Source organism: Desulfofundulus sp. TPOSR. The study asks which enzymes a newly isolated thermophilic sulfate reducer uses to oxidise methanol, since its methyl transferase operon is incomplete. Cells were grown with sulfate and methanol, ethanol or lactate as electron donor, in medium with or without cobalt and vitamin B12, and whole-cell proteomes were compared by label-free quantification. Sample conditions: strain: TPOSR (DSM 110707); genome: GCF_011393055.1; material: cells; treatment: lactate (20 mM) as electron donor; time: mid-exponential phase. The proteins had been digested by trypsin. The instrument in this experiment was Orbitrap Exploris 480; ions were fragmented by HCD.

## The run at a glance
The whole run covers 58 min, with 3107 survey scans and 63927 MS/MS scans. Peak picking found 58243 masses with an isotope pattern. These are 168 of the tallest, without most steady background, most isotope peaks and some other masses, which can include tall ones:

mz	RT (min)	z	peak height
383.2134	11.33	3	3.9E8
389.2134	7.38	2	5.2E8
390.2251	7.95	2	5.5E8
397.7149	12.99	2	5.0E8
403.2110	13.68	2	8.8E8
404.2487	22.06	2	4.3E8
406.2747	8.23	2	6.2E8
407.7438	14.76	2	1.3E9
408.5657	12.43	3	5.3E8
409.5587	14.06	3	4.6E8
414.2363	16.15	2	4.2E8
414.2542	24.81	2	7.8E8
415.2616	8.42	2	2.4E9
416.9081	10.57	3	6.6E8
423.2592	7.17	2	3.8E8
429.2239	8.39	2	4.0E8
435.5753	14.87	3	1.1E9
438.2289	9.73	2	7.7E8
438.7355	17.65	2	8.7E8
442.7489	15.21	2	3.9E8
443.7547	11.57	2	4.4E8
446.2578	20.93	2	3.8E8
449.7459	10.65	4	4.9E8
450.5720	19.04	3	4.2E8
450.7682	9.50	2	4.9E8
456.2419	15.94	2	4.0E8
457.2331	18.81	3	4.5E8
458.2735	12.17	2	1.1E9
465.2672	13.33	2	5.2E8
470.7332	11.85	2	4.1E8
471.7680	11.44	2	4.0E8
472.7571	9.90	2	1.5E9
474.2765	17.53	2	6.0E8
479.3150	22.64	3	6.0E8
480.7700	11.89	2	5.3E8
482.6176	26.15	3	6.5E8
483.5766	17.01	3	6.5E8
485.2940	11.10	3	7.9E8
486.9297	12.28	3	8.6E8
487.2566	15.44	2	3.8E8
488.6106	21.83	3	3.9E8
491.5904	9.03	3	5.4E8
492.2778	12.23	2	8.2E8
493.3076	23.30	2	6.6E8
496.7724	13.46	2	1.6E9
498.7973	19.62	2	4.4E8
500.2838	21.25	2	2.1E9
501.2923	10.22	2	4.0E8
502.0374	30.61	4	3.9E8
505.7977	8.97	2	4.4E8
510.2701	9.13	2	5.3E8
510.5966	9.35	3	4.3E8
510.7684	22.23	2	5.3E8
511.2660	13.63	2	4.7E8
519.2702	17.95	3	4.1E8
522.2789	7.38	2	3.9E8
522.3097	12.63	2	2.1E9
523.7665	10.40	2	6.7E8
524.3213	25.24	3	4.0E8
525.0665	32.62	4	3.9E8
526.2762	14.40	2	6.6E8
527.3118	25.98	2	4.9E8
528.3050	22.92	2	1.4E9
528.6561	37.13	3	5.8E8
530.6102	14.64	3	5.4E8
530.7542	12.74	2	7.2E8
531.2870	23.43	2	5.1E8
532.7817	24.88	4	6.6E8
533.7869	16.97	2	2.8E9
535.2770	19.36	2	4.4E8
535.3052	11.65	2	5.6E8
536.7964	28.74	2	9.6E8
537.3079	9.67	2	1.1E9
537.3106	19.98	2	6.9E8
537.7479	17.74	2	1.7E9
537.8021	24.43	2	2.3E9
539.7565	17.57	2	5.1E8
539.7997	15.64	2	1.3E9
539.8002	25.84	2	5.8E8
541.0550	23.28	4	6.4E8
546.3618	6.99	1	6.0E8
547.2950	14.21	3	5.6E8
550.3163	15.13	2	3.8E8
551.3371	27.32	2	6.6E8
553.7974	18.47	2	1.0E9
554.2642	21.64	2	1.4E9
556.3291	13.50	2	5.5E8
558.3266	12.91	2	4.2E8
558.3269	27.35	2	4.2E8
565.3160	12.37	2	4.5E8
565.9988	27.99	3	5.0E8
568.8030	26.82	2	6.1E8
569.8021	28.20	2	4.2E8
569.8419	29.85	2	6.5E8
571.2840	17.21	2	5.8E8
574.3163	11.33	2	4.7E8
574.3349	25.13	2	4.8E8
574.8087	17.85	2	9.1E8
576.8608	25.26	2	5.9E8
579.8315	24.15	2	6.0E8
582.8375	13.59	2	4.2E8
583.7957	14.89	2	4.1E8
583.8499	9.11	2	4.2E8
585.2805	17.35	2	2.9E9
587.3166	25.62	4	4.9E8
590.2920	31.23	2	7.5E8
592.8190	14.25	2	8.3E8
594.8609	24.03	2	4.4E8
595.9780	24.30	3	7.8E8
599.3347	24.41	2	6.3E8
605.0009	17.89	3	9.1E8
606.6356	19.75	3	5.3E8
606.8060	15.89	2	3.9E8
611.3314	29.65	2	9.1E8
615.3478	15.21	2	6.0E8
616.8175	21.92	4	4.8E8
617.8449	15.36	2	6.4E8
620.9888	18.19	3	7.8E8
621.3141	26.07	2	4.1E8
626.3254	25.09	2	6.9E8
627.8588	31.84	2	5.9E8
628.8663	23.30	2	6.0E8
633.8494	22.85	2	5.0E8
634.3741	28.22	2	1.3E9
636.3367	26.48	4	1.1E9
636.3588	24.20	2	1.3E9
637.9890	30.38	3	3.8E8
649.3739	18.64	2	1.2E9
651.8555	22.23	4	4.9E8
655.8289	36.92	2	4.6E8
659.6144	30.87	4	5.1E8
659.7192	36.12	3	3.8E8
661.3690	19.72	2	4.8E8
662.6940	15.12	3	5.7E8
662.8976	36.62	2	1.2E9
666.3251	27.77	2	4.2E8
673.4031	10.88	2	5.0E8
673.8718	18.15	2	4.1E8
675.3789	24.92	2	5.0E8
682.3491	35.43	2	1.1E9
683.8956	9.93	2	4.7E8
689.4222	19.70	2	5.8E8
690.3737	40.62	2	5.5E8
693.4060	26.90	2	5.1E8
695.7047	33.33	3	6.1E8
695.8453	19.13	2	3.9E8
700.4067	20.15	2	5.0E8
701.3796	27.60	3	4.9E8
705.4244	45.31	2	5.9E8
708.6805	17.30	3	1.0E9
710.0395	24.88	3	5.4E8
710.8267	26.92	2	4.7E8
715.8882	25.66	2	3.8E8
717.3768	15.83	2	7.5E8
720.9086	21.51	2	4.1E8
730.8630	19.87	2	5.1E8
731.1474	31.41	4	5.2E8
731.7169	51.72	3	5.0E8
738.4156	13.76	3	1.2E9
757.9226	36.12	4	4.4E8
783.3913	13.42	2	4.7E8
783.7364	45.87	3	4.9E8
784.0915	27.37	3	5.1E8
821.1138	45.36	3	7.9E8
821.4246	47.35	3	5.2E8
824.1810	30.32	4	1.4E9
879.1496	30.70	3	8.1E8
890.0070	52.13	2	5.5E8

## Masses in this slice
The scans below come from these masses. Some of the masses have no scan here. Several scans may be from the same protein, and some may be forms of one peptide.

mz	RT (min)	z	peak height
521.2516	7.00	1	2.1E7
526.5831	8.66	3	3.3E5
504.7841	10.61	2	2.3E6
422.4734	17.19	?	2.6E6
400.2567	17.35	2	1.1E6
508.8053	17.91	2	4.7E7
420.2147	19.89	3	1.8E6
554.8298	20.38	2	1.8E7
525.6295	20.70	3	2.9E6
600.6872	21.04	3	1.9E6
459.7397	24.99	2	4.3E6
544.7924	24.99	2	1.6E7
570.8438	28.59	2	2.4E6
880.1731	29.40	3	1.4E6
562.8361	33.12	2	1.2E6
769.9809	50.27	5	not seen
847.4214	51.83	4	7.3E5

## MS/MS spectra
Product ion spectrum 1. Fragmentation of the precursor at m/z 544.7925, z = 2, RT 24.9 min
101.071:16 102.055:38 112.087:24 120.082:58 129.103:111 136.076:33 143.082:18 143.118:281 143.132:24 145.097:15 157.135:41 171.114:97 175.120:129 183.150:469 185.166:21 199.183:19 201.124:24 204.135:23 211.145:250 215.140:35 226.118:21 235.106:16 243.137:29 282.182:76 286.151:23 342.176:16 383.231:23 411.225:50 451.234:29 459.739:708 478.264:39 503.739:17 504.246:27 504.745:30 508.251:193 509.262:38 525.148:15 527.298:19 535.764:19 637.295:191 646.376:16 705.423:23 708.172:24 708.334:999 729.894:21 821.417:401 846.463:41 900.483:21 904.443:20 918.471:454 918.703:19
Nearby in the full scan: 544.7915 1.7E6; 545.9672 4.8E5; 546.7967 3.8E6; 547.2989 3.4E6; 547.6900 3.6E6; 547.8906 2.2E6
Peptide matches:
  AVPLAEGFER	0.99
Protein: Malate/lactate/ureidoglycolate dehydrogenase, LDH2 family (SAMN02745219_00780, A0A1M6CWV7, Desulfofundulus thermosubterraneus)
What each peak is: {"102.055": "E immonium", "112.087": "R-17 immonium", "120.082": "F immonium", "143.118": "a2", "171.114": "b2", "175.120": "y1", "183.150": "internal-PL-28", "211.145": "internal-PL", "282.182": "internal-PLA", "286.151": "y2-18", "411.225": "internal-PLAE", "451.234": "y3", "459.739": "y8(2+)", "508.251": "y4", "637.295": "y5", "708.334": "y6", "821.417": "y7", "918.471": "y8"}

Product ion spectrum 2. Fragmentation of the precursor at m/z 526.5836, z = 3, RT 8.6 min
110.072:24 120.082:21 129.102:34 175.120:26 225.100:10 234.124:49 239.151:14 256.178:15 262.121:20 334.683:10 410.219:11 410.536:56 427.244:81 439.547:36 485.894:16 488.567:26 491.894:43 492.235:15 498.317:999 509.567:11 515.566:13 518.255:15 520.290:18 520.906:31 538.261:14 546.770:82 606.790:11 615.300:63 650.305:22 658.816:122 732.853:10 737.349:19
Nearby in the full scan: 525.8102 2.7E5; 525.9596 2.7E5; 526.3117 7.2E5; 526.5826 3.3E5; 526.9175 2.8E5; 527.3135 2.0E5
Peptide matches:
  NFSHGTHEEHARR	0.99
Protein: Pyruvate kinase (SAMN02745219_02798, A0A1M6K6L6, Desulfofundulus thermosubterraneus)
What each peak is: {"110.072": "H immonium", "120.082": "F immonium", "175.120": "y1", "234.124": "a2", "262.121": "b2", "334.683": "y5(2+)", "410.536": "y10(3+)", "439.547": "y11(3+)", "488.567": "y12(3+)", "518.255": "y8(2+)", "520.906": "prec-17(3+)", "538.261": "y9-17(2+)", "546.770": "y9(2+)", "606.790": "y10-17(2+)", "615.300": "y10(2+)", "650.305": "y11-17(2+)", "658.816": "y11(2+)"}

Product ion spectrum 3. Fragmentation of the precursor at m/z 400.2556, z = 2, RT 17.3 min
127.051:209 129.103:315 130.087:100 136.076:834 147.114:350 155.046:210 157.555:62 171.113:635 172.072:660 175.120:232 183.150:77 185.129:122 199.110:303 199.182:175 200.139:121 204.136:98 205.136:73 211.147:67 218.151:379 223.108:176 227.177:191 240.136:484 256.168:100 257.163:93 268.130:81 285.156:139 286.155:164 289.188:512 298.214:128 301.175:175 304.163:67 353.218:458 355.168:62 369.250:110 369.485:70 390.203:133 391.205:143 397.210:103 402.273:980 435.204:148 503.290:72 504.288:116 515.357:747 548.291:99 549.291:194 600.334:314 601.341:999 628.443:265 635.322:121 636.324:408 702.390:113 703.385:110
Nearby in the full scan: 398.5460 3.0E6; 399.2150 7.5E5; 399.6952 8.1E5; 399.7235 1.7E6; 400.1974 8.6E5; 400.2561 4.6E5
Peptide matches:
  GNIILAAK	0.99
Protein: Malate/lactate/ureidoglycolate dehydrogenase, LDH2 family (SAMN02745219_00780, A0A1M6CWV7, Desulfofundulus thermosubterraneus)
What each peak is: {"129.103": "y1-18", "130.087": "y1-17", "147.114": "y1", "155.046": "b2-17", "172.072": "b2", "200.139": "y2-18", "218.151": "y2", "256.168": "internal-LAA", "257.163": "a3", "268.130": "b3-17", "285.156": "b3", "289.188": "y3", "298.214": "internal-ILA", "369.250": "internal-ILAA", "402.273": "y4", "515.357": "y5", "628.443": "y6"}

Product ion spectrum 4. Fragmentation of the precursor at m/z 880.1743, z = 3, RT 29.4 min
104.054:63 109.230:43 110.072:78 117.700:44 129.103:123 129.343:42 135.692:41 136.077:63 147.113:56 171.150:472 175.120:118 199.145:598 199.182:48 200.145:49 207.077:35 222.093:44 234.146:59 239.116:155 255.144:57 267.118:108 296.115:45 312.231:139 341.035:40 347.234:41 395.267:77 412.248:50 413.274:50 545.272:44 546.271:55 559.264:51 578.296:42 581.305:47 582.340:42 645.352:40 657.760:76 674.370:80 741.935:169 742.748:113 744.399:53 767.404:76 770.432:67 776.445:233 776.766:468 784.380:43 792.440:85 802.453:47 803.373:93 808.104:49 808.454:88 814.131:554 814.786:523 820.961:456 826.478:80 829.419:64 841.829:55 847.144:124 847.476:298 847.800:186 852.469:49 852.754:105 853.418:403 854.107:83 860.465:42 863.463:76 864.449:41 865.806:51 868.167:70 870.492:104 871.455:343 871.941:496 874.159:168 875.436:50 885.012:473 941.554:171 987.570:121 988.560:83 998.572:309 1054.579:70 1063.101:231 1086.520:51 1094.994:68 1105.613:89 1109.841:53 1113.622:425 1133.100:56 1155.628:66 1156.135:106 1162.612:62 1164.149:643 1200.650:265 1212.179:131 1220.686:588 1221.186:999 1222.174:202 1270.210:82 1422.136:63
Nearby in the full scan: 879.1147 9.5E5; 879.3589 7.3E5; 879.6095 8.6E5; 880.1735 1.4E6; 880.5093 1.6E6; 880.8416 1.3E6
Peptide matches:
  VVLTTENIKGTPERLPITYAGLPR	0.99
Protein: Pyruvate kinase (SAMN02745219_02798, A0A1M6K6L6, Desulfofundulus thermosubterraneus)
What each peak is: {"136.077": "Y immonium", "171.150": "a2", "175.120": "y1", "199.145": "b2", "255.144": "y2-17", "312.231": "b3", "395.267": "b4-18", "413.274": "b4", "741.935": "y13(2+)", "792.440": "y14(2+)", "814.131": "y22(3+)", "820.961": "y15(2+)", "826.478": "b15(2+)", "870.492": "b8", "874.159": "prec-18(3+)", "885.012": "y16(2+)", "941.554": "y17(2+)", "987.570": "y9", "998.572": "y18(2+)", "1054.579": "b19-18(2+)", "1063.101": "y19(2+)", "1113.622": "y20(2+)", "1155.628": "y21-17(2+)", "1156.135": "y21-17(2+) 13C", "1164.149": "y21(2+)", "1212.179": "y22-17(2+)", "1220.686": "y22(2+)", "1221.186": "y22(2+) 13C", "1270.210": "y23(2+)"}

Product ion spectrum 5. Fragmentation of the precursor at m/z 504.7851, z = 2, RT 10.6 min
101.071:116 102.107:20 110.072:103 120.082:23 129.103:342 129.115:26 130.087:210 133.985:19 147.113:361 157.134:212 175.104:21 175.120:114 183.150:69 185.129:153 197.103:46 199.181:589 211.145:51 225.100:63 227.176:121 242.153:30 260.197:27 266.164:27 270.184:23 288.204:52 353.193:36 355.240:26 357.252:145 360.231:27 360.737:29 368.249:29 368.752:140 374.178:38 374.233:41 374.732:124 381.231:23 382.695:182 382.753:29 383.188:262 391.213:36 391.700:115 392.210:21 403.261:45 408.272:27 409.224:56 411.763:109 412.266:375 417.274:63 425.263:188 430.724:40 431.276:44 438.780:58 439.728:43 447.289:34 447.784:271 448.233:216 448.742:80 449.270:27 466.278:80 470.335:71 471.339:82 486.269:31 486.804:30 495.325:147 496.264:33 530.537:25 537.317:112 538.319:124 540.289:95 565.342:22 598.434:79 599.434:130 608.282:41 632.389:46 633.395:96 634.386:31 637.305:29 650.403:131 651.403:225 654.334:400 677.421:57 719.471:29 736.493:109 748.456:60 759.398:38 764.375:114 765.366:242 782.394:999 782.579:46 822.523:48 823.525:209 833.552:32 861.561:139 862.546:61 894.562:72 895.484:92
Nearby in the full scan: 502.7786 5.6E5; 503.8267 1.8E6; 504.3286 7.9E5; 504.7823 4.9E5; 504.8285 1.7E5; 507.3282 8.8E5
Peptide matches:
  LIQNDHIR	0.99
Protein: Calcineurin-like phosphoesterase domain-containing protein (SAMN02745219_03480, A0A1M6MMS4, Desulfofundulus thermosubterraneus)
What each peak is: {"101.071": "Q immonium", "110.072": "H immonium", "129.115": "R immonium", "175.120": "y1", "199.181": "a2", "227.176": "b2", "288.204": "y2", "355.240": "b3", "382.695": "y6-18(2+)", "383.188": "y6-17(2+)", "391.700": "y6(2+)", "425.263": "y3", "439.728": "y7-17(2+)", "540.289": "y4", "637.305": "y5-17", "654.334": "y5", "764.375": "y6-18", "765.366": "y6-17", "782.394": "y6", "895.484": "y7"}
Further peaks fit a co-eluting peptide: LASHKLPIK/2 at m/z 503.83, with y1 147.113, b2 185.129, y2 260.197, y3 357.252, b4 409.224, y4 470.335, b5 537.317, y5 598.434, b6 650.403, y7 822.523

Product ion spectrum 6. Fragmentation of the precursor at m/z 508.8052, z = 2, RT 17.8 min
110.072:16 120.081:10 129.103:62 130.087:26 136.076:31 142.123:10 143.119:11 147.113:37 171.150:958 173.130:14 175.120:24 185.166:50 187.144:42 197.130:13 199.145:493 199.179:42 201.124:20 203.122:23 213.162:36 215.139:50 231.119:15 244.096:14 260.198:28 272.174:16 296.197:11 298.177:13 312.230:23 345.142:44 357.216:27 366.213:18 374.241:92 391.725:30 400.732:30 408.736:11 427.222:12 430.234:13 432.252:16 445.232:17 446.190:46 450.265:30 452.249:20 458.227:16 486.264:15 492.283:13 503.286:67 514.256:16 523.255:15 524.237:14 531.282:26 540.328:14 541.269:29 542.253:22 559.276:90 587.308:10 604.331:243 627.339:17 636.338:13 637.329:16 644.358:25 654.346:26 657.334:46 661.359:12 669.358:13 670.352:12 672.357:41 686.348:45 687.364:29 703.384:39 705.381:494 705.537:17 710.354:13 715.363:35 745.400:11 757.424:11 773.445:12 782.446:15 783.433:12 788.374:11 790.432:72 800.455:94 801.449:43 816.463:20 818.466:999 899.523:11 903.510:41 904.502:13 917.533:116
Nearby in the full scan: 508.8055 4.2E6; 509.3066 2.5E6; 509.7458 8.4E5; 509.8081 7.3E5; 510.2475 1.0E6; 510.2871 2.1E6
Peptide matches:
  VVLTTENIK	0.99
Protein: Pyruvate kinase (SAMN02745219_02798, A0A1M6K6L6, Desulfofundulus thermosubterraneus)
What each peak is: {"129.103": "y1-18", "130.087": "y1-17", "147.113": "y1", "171.150": "a2", "185.166": "internal-VL-28", "187.144": "internal-LT-28", "197.130": "internal-LT-18", "199.145": "b2", "213.162": "internal-VL", "215.139": "internal-LT", "244.096": "internal-EN", "260.198": "y2", "312.230": "b3", "345.142": "internal-TEN", "357.216": "y3-17", "374.241": "y3", "400.732": "y7-18(2+)", "445.232": "internal-LTTE", "446.190": "internal-TTEN", "450.265": "y8-18(2+)", "458.227": "internal-TENI", "503.286": "y4", "587.308": "y5-17", "604.331": "y5", "687.364": "y6-18", "705.381": "y6", "800.455": "y7-18", "818.466": "y7", "899.523": "y8-18", "917.533": "y8"}

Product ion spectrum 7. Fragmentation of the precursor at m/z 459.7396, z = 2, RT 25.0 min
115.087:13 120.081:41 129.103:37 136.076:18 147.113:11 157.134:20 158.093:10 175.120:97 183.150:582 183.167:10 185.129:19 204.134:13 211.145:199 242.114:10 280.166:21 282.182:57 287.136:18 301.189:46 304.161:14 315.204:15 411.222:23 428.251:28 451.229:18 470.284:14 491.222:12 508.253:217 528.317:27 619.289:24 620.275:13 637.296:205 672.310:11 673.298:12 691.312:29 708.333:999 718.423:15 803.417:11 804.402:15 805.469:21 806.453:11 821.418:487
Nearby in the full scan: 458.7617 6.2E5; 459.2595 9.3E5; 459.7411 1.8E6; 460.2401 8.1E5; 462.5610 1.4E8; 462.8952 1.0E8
Against scan 1, this peptide measures about 170.11 Da lighter. The two peak together, so the shorter may have broken off the longer in the ion source. Recurring here: scan 1's y1, y3, y4, y5, y6 and y7.
Peptide matches:
  PLAEGFER	0.99
Protein: Malate/lactate/ureidoglycolate dehydrogenase, LDH2 family (SAMN02745219_00780, A0A1M6CWV7, Desulfofundulus thermosubterraneus)
What each peak is: {"120.081": "F immonium", "157.134": "internal-LA-28", "158.093": "y1-17", "175.120": "y1", "183.150": "a2", "185.129": "internal-LA", "211.145": "b2", "282.182": "b3", "287.136": "y2-17", "304.161": "y2", "411.222": "b4", "451.229": "y3", "491.222": "y4-17", "508.253": "y4", "619.289": "y5-18", "620.275": "y5-17", "637.296": "y5", "691.312": "y6-17", "708.333": "y6", "821.418": "y7"}

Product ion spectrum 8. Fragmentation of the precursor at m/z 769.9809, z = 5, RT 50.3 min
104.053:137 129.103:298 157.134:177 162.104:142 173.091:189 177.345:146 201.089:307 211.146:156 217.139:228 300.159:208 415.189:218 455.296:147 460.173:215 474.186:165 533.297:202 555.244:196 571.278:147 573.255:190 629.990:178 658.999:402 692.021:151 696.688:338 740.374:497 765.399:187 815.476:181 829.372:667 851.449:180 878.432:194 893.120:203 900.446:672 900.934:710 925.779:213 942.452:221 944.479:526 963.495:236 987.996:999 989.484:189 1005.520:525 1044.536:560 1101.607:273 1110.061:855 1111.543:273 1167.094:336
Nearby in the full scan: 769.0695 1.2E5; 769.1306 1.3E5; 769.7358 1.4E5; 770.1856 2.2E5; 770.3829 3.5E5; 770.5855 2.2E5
Peptide matches:
  AEASDVANAILDGTDAIMLSGETAAGHYPVEAVKTMAR	0.90
Protein: Pyruvate kinase (SAMN02745219_02798, A0A1M6K6L6, Desulfofundulus thermosubterraneus)
What each peak is: {"104.053": "M immonium", "173.091": "a2", "201.089": "b2", "300.159": "internal-DAI", "474.186": "b5", "555.244": "b6-18", "573.255": "b6", "629.990": "y18(3+)", "658.999": "y19(3+)", "696.688": "y20(3+)", "740.374": "y21(3+)", "765.399": "y14(2+)", "829.372": "b9", "851.449": "y16(2+)", "942.452": "b10", "944.479": "y18(2+)", "987.996": "y19(2+)", "1044.536": "y20(2+)", "1101.607": "y10", "1110.061": "y21(2+)"}

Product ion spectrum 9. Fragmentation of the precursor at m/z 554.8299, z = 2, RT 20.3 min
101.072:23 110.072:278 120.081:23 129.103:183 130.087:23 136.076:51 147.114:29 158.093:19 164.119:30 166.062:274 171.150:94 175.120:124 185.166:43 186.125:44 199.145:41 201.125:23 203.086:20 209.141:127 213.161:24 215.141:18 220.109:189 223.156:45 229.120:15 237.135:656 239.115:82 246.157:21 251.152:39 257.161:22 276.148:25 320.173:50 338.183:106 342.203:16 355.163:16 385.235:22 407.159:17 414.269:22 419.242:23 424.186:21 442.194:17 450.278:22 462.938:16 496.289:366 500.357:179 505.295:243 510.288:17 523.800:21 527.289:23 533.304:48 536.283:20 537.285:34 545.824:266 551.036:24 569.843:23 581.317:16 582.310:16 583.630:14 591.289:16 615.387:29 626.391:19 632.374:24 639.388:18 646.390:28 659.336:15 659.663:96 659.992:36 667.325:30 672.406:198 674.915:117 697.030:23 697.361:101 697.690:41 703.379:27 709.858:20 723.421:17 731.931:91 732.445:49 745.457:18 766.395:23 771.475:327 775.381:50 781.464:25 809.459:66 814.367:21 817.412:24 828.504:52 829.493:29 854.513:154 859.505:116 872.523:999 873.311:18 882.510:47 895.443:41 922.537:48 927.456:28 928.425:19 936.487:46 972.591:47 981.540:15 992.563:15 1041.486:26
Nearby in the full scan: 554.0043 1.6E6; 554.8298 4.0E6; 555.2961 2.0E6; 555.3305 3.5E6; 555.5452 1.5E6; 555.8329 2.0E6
Peptide matches:
  VHTVGDILVR	0.99
Protein: Pyruvate kinase (SAMN02745219_02798, A0A1M6K6L6, Desulfofundulus thermosubterraneus)
What each peak is: {"110.072": "H immonium", "158.093": "y1-17", "175.120": "y1", "185.166": "internal-LV-28", "201.125": "internal-TV", "209.141": "a2", "213.161": "internal-LV", "229.120": "internal-DI", "237.135": "b2", "239.115": "internal-HT", "257.161": "y2-17", "320.173": "b3-18", "338.183": "b3", "342.203": "internal-DIL", "419.242": "b4-18", "496.289": "y9-18(2+)", "500.357": "y4", "505.295": "y9(2+)", "545.824": "prec-18(2+)", "591.289": "b6-18", "615.387": "y5", "672.406": "y6", "771.475": "y7", "854.513": "y8-18", "872.523": "y8", "992.563": "y9-17"}
Further peaks fit a co-eluting peptide: HLNLVSSIAR/2 at m/z 555.33, with y2 246.157, b2 251.152, y5 533.304, y6 632.374, y7 745.457, y8 859.505, y9 972.591

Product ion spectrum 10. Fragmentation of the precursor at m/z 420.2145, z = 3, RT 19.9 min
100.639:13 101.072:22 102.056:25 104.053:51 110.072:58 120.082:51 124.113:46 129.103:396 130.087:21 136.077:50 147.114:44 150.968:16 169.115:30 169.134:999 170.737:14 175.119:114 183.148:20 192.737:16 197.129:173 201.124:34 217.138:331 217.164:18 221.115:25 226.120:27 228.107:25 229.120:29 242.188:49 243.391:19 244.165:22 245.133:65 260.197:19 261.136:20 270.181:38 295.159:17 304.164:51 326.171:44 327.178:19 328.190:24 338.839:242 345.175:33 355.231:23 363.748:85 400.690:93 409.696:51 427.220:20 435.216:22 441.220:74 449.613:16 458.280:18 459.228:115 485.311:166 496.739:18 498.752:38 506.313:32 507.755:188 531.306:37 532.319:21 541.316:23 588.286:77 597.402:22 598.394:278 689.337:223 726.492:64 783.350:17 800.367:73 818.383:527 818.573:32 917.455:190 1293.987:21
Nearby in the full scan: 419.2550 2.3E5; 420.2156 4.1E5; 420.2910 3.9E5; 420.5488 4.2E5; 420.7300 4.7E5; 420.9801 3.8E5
Peptide matches:
  LMPVETFHER	0.99
Protein: Malate/lactate/ureidoglycolate dehydrogenase, LDH2 family (SAMN02745219_00780, A0A1M6CWV7, Desulfofundulus thermosubterraneus)
What each peak is: {"102.056": "E immonium", "104.053": "M immonium", "110.072": "H immonium", "120.082": "F immonium", "169.134": "internal-PV-28", "175.119": "y1", "197.129": "internal-PV", "201.124": "internal-VE-28", "217.138": "a2", "221.115": "y3(2+)", "229.120": "internal-VE", "245.133": "b2", "304.164": "y2", "326.171": "internal-PVE", "338.839": "y8(3+)", "345.175": "y5(2+)", "400.690": "y6-18(2+)", "409.696": "y6(2+)", "427.220": "internal-PVET", "441.220": "y3", "459.228": "y7(2+)", "498.752": "y8-18(2+)", "507.755": "y8(2+)", "588.286": "y4", "689.337": "y5", "800.367": "y6-18", "818.383": "y6", "917.455": "y7"}

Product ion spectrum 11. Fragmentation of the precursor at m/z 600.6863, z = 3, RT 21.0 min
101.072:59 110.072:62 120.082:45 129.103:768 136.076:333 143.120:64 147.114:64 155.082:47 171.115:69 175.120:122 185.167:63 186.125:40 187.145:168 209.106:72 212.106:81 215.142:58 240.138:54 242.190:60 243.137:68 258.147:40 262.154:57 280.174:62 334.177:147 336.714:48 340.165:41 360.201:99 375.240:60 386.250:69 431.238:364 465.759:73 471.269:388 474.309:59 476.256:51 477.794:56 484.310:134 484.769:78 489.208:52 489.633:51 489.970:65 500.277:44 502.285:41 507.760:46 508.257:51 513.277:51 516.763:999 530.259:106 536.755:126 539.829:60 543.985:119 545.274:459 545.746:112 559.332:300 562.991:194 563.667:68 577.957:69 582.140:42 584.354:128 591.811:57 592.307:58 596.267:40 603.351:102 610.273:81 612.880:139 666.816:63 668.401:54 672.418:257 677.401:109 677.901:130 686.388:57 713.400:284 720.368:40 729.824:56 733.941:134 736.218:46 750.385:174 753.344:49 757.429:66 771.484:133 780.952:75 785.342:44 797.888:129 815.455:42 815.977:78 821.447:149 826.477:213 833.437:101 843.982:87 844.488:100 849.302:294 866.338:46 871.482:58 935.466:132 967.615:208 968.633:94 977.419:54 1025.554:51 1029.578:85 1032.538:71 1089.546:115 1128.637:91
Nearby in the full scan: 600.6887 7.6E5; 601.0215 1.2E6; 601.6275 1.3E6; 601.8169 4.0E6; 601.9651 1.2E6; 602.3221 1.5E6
Peptide matches:
  LGYLEKEPVVLKAGQR	0.99
Protein: Pyruvate kinase (SAMN02745219_02798, A0A1M6K6L6, Desulfofundulus thermosubterraneus)
What each peak is: {"101.072": "Q immonium", "136.076": "Y immonium", "143.120": "a2", "171.115": "b2", "175.120": "y1", "280.174": "y5(2+)", "334.177": "b3", "336.714": "y6(2+)", "360.201": "y3", "386.250": "y7(2+)", "431.238": "y4", "465.759": "b8(2+)", "484.310": "y9(2+)", "489.633": "y13(3+)", "489.970": "y13(3+) 13C", "500.277": "internal-LEKE", "539.829": "y10-18(2+)", "543.985": "y14(3+)", "559.332": "y5", "562.991": "y15(3+)", "612.880": "y11(2+)", "668.401": "y12-18(2+)", "672.418": "y6", "677.401": "y12(2+)", "677.901": "y12(2+) 13C", "686.388": "b6-18", "733.941": "y13(2+)", "771.484": "y7", "833.437": "b7", "843.982": "y15(2+)", "844.488": "y15(2+) 13C", "967.615": "y9", "1029.578": "b9", "1128.637": "b10"}

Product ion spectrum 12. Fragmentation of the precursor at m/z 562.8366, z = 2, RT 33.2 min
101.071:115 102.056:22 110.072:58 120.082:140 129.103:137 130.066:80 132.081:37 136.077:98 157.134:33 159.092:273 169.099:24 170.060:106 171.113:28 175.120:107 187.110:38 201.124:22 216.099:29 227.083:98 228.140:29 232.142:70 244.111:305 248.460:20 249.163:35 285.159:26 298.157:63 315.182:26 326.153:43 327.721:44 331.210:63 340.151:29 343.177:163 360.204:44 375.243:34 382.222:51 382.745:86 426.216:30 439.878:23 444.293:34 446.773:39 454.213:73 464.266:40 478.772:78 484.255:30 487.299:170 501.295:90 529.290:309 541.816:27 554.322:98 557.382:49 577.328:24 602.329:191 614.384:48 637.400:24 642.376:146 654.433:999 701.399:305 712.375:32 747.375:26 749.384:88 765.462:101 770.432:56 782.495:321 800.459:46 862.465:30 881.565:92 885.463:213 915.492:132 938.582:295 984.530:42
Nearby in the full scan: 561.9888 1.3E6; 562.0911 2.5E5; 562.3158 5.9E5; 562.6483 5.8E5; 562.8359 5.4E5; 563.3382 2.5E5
Peptide matches:
  WGVQPLLVGR	0.99
Protein: Pyruvate kinase (SAMN02745219_02798, A0A1M6K6L6, Desulfofundulus thermosubterraneus)
What each peak is: {"101.071": "Q immonium", "159.092": "W immonium", "175.120": "y1", "232.142": "y2", "244.111": "b2", "285.159": "internal-GVQ", "315.182": "a3", "327.721": "y6(2+)", "331.210": "y3", "343.177": "b3", "444.293": "y4", "454.213": "b4-17", "554.322": "prec-17(2+)", "557.382": "y5", "637.400": "y6-17", "654.433": "y6", "765.462": "y7-17", "782.495": "y7", "881.565": "y8", "938.582": "y9"}

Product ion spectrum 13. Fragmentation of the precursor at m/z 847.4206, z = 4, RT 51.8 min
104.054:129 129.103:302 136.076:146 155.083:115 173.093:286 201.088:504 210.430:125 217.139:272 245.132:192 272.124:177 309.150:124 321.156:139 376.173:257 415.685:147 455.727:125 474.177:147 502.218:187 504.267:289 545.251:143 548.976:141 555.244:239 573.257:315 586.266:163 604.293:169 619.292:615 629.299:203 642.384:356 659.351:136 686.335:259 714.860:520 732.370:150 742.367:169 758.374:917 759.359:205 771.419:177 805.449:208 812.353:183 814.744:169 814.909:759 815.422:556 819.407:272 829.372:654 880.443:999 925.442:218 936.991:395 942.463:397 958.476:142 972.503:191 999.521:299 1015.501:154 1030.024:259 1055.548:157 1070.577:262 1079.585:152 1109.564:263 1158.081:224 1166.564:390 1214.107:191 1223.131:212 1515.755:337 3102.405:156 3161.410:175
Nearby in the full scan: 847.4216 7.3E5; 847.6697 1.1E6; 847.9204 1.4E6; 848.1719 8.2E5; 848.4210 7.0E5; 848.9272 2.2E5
Compared with scan 8, this peptide measures about 459.21 Da lighter. Recurring here: scan 8's b2, b5, b6, b9 and b10. Moved by the same mass, divided by the ion's charge: that scan's y10 to 642.384 (y6 here), y18(2+) to 714.860 (y14(2+) here), y19(2+) to 758.374 (y15(2+) here), y20(2+) to 814.909 (y16(2+) here), y21(2+) to 880.443 (y17(2+) here).
Peptide matches:
  AEASDVANAILDGTDAIMLSGETAAGHYPVEAVK	0.99
Protein: Pyruvate kinase (SAMN02745219_02798, A0A1M6K6L6, Desulfofundulus thermosubterraneus)
What each peak is: {"104.054": "M immonium", "129.103": "y1-18", "136.076": "Y immonium", "173.093": "a2", "201.088": "b2", "217.139": "internal-IM-28", "245.132": "internal-IM", "272.124": "b3", "474.177": "b5", "555.244": "b6-18", "573.257": "b6", "642.384": "y6", "686.335": "y13(2+)", "714.860": "y14(2+)", "758.374": "y15(2+)", "805.449": "y7", "812.353": "b9-17", "814.909": "y16(2+)", "829.372": "b9", "880.443": "y17(2+)", "925.442": "b10-17", "936.991": "y18(2+)", "942.463": "b10", "972.503": "y19(2+)", "999.521": "y9", "1030.024": "y20(2+)", "1055.548": "b11", "1070.577": "y10", "1166.564": "y23(2+)", "1214.107": "y24-18(2+)", "1515.755": "y15"}

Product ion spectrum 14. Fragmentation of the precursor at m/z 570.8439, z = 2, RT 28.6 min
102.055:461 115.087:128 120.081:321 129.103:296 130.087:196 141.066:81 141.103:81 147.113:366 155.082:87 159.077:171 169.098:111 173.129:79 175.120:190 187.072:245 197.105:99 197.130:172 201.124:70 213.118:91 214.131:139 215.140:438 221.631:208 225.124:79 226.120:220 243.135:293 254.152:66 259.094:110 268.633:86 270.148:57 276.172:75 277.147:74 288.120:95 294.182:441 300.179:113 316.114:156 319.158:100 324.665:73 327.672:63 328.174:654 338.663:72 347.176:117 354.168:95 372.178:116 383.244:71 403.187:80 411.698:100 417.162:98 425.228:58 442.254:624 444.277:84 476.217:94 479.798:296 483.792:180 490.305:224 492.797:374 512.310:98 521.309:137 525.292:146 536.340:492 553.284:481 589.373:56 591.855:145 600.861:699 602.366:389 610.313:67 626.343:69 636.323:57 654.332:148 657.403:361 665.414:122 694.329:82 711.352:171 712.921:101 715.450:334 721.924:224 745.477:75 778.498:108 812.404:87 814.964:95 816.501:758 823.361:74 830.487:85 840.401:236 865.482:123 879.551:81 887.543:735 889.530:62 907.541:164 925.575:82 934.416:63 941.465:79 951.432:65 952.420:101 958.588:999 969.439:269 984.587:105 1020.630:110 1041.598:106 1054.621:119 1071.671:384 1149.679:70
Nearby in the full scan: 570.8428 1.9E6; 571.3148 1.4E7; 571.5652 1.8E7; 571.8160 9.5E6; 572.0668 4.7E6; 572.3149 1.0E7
Peptide matches:
  VGPATLSQVLR	0.99
Protein: a variant or close relative of Selenide, water dikinase (selD, A0A1M6A934, Desulfofundulus thermosubterraneus)
What each peak is: {"129.103": "a2", "175.120": "y1", "226.120": "internal-GPA", "254.152": "b3", "270.148": "internal-PAT", "444.277": "y8(2+)", "483.792": "y9-18(2+)", "492.797": "y9(2+)", "512.310": "y10-18(2+)", "521.309": "y10(2+)", "602.366": "y5", "715.450": "y6", "816.501": "y7", "887.543": "y8", "984.587": "y9", "1041.598": "y10"}
Further peaks fit a co-eluting peptide: GRNPQTGEEIEIAAARVPVFK/4 at m/z 571.31, with y1 147.113, b2 214.131, y2 294.182, b3 328.174, b4 425.228, y4 490.305, b5 553.284, y5 589.373, b6 654.332, y6 745.477, b8 840.401, y9 958.588, b9 969.439, y10 1071.671

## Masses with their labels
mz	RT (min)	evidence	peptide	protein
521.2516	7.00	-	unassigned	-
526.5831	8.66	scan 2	NFSHGTHEEHARR	Pyruvate kinase (A0A1M6K6L6)
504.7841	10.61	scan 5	LIQNDHIR	Calcineurin-like phosphoesterase domain-containing protein (A0A1M6MMS4)
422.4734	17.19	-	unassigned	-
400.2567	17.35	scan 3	GNIILAAK	Malate/lactate/ureidoglycolate dehydrogenase, LDH2 family (A0A1M6CWV7)
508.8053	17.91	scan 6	VVLTTENIK	Pyruvate kinase (A0A1M6K6L6)
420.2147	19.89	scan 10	LMPVETFHER	Malate/lactate/ureidoglycolate dehydrogenase, LDH2 family (A0A1M6CWV7)
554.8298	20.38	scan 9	VHTVGDILVR	Pyruvate kinase (A0A1M6K6L6)
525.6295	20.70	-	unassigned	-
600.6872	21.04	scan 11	LGYLEKEPVVLKAGQR	Pyruvate kinase (A0A1M6K6L6)
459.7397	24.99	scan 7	PLAEGFER	Malate/lactate/ureidoglycolate dehydrogenase, LDH2 family (A0A1M6CWV7)
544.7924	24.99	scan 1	AVPLAEGFER	Malate/lactate/ureidoglycolate dehydrogenase, LDH2 family (A0A1M6CWV7)
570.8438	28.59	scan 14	VGPATLSQVLR	a variant or close relative of selD
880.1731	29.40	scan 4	VVLTTENIKGTPERLPITYAGLPR	Pyruvate kinase (A0A1M6K6L6)
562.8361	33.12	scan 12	WGVQPLLVGR	Pyruvate kinase (A0A1M6K6L6)
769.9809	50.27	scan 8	AEASDVANAILDGTDAIMLSGETAAGHYPVEAVKTMAR	Pyruvate kinase (A0A1M6K6L6)
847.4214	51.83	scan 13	AEASDVANAILDGTDAIMLSGETAAGHYPVEAVK	Pyruvate kinase (A0A1M6K6L6)

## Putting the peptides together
- Scans 1, 3, 7 and 10: 4 peptides of Malate/lactate/ureidoglycolate dehydrogenase, LDH2 family (SAMN02745219_00780, A0A1M6CWV7, Desulfofundulus thermosubterraneus). These scans cover residues 183-190, 275-284 and 294-303 of its 347 residues.
- Scans 2, 4, 6, 8, 9, 11, 12 and 13: 8 peptides of Pyruvate kinase (SAMN02745219_02798, A0A1M6K6L6, Desulfofundulus thermosubterraneus). These scans cover residues 34-46, 74-113, 290-327, 412-421 and 467-476 of its 583 residues.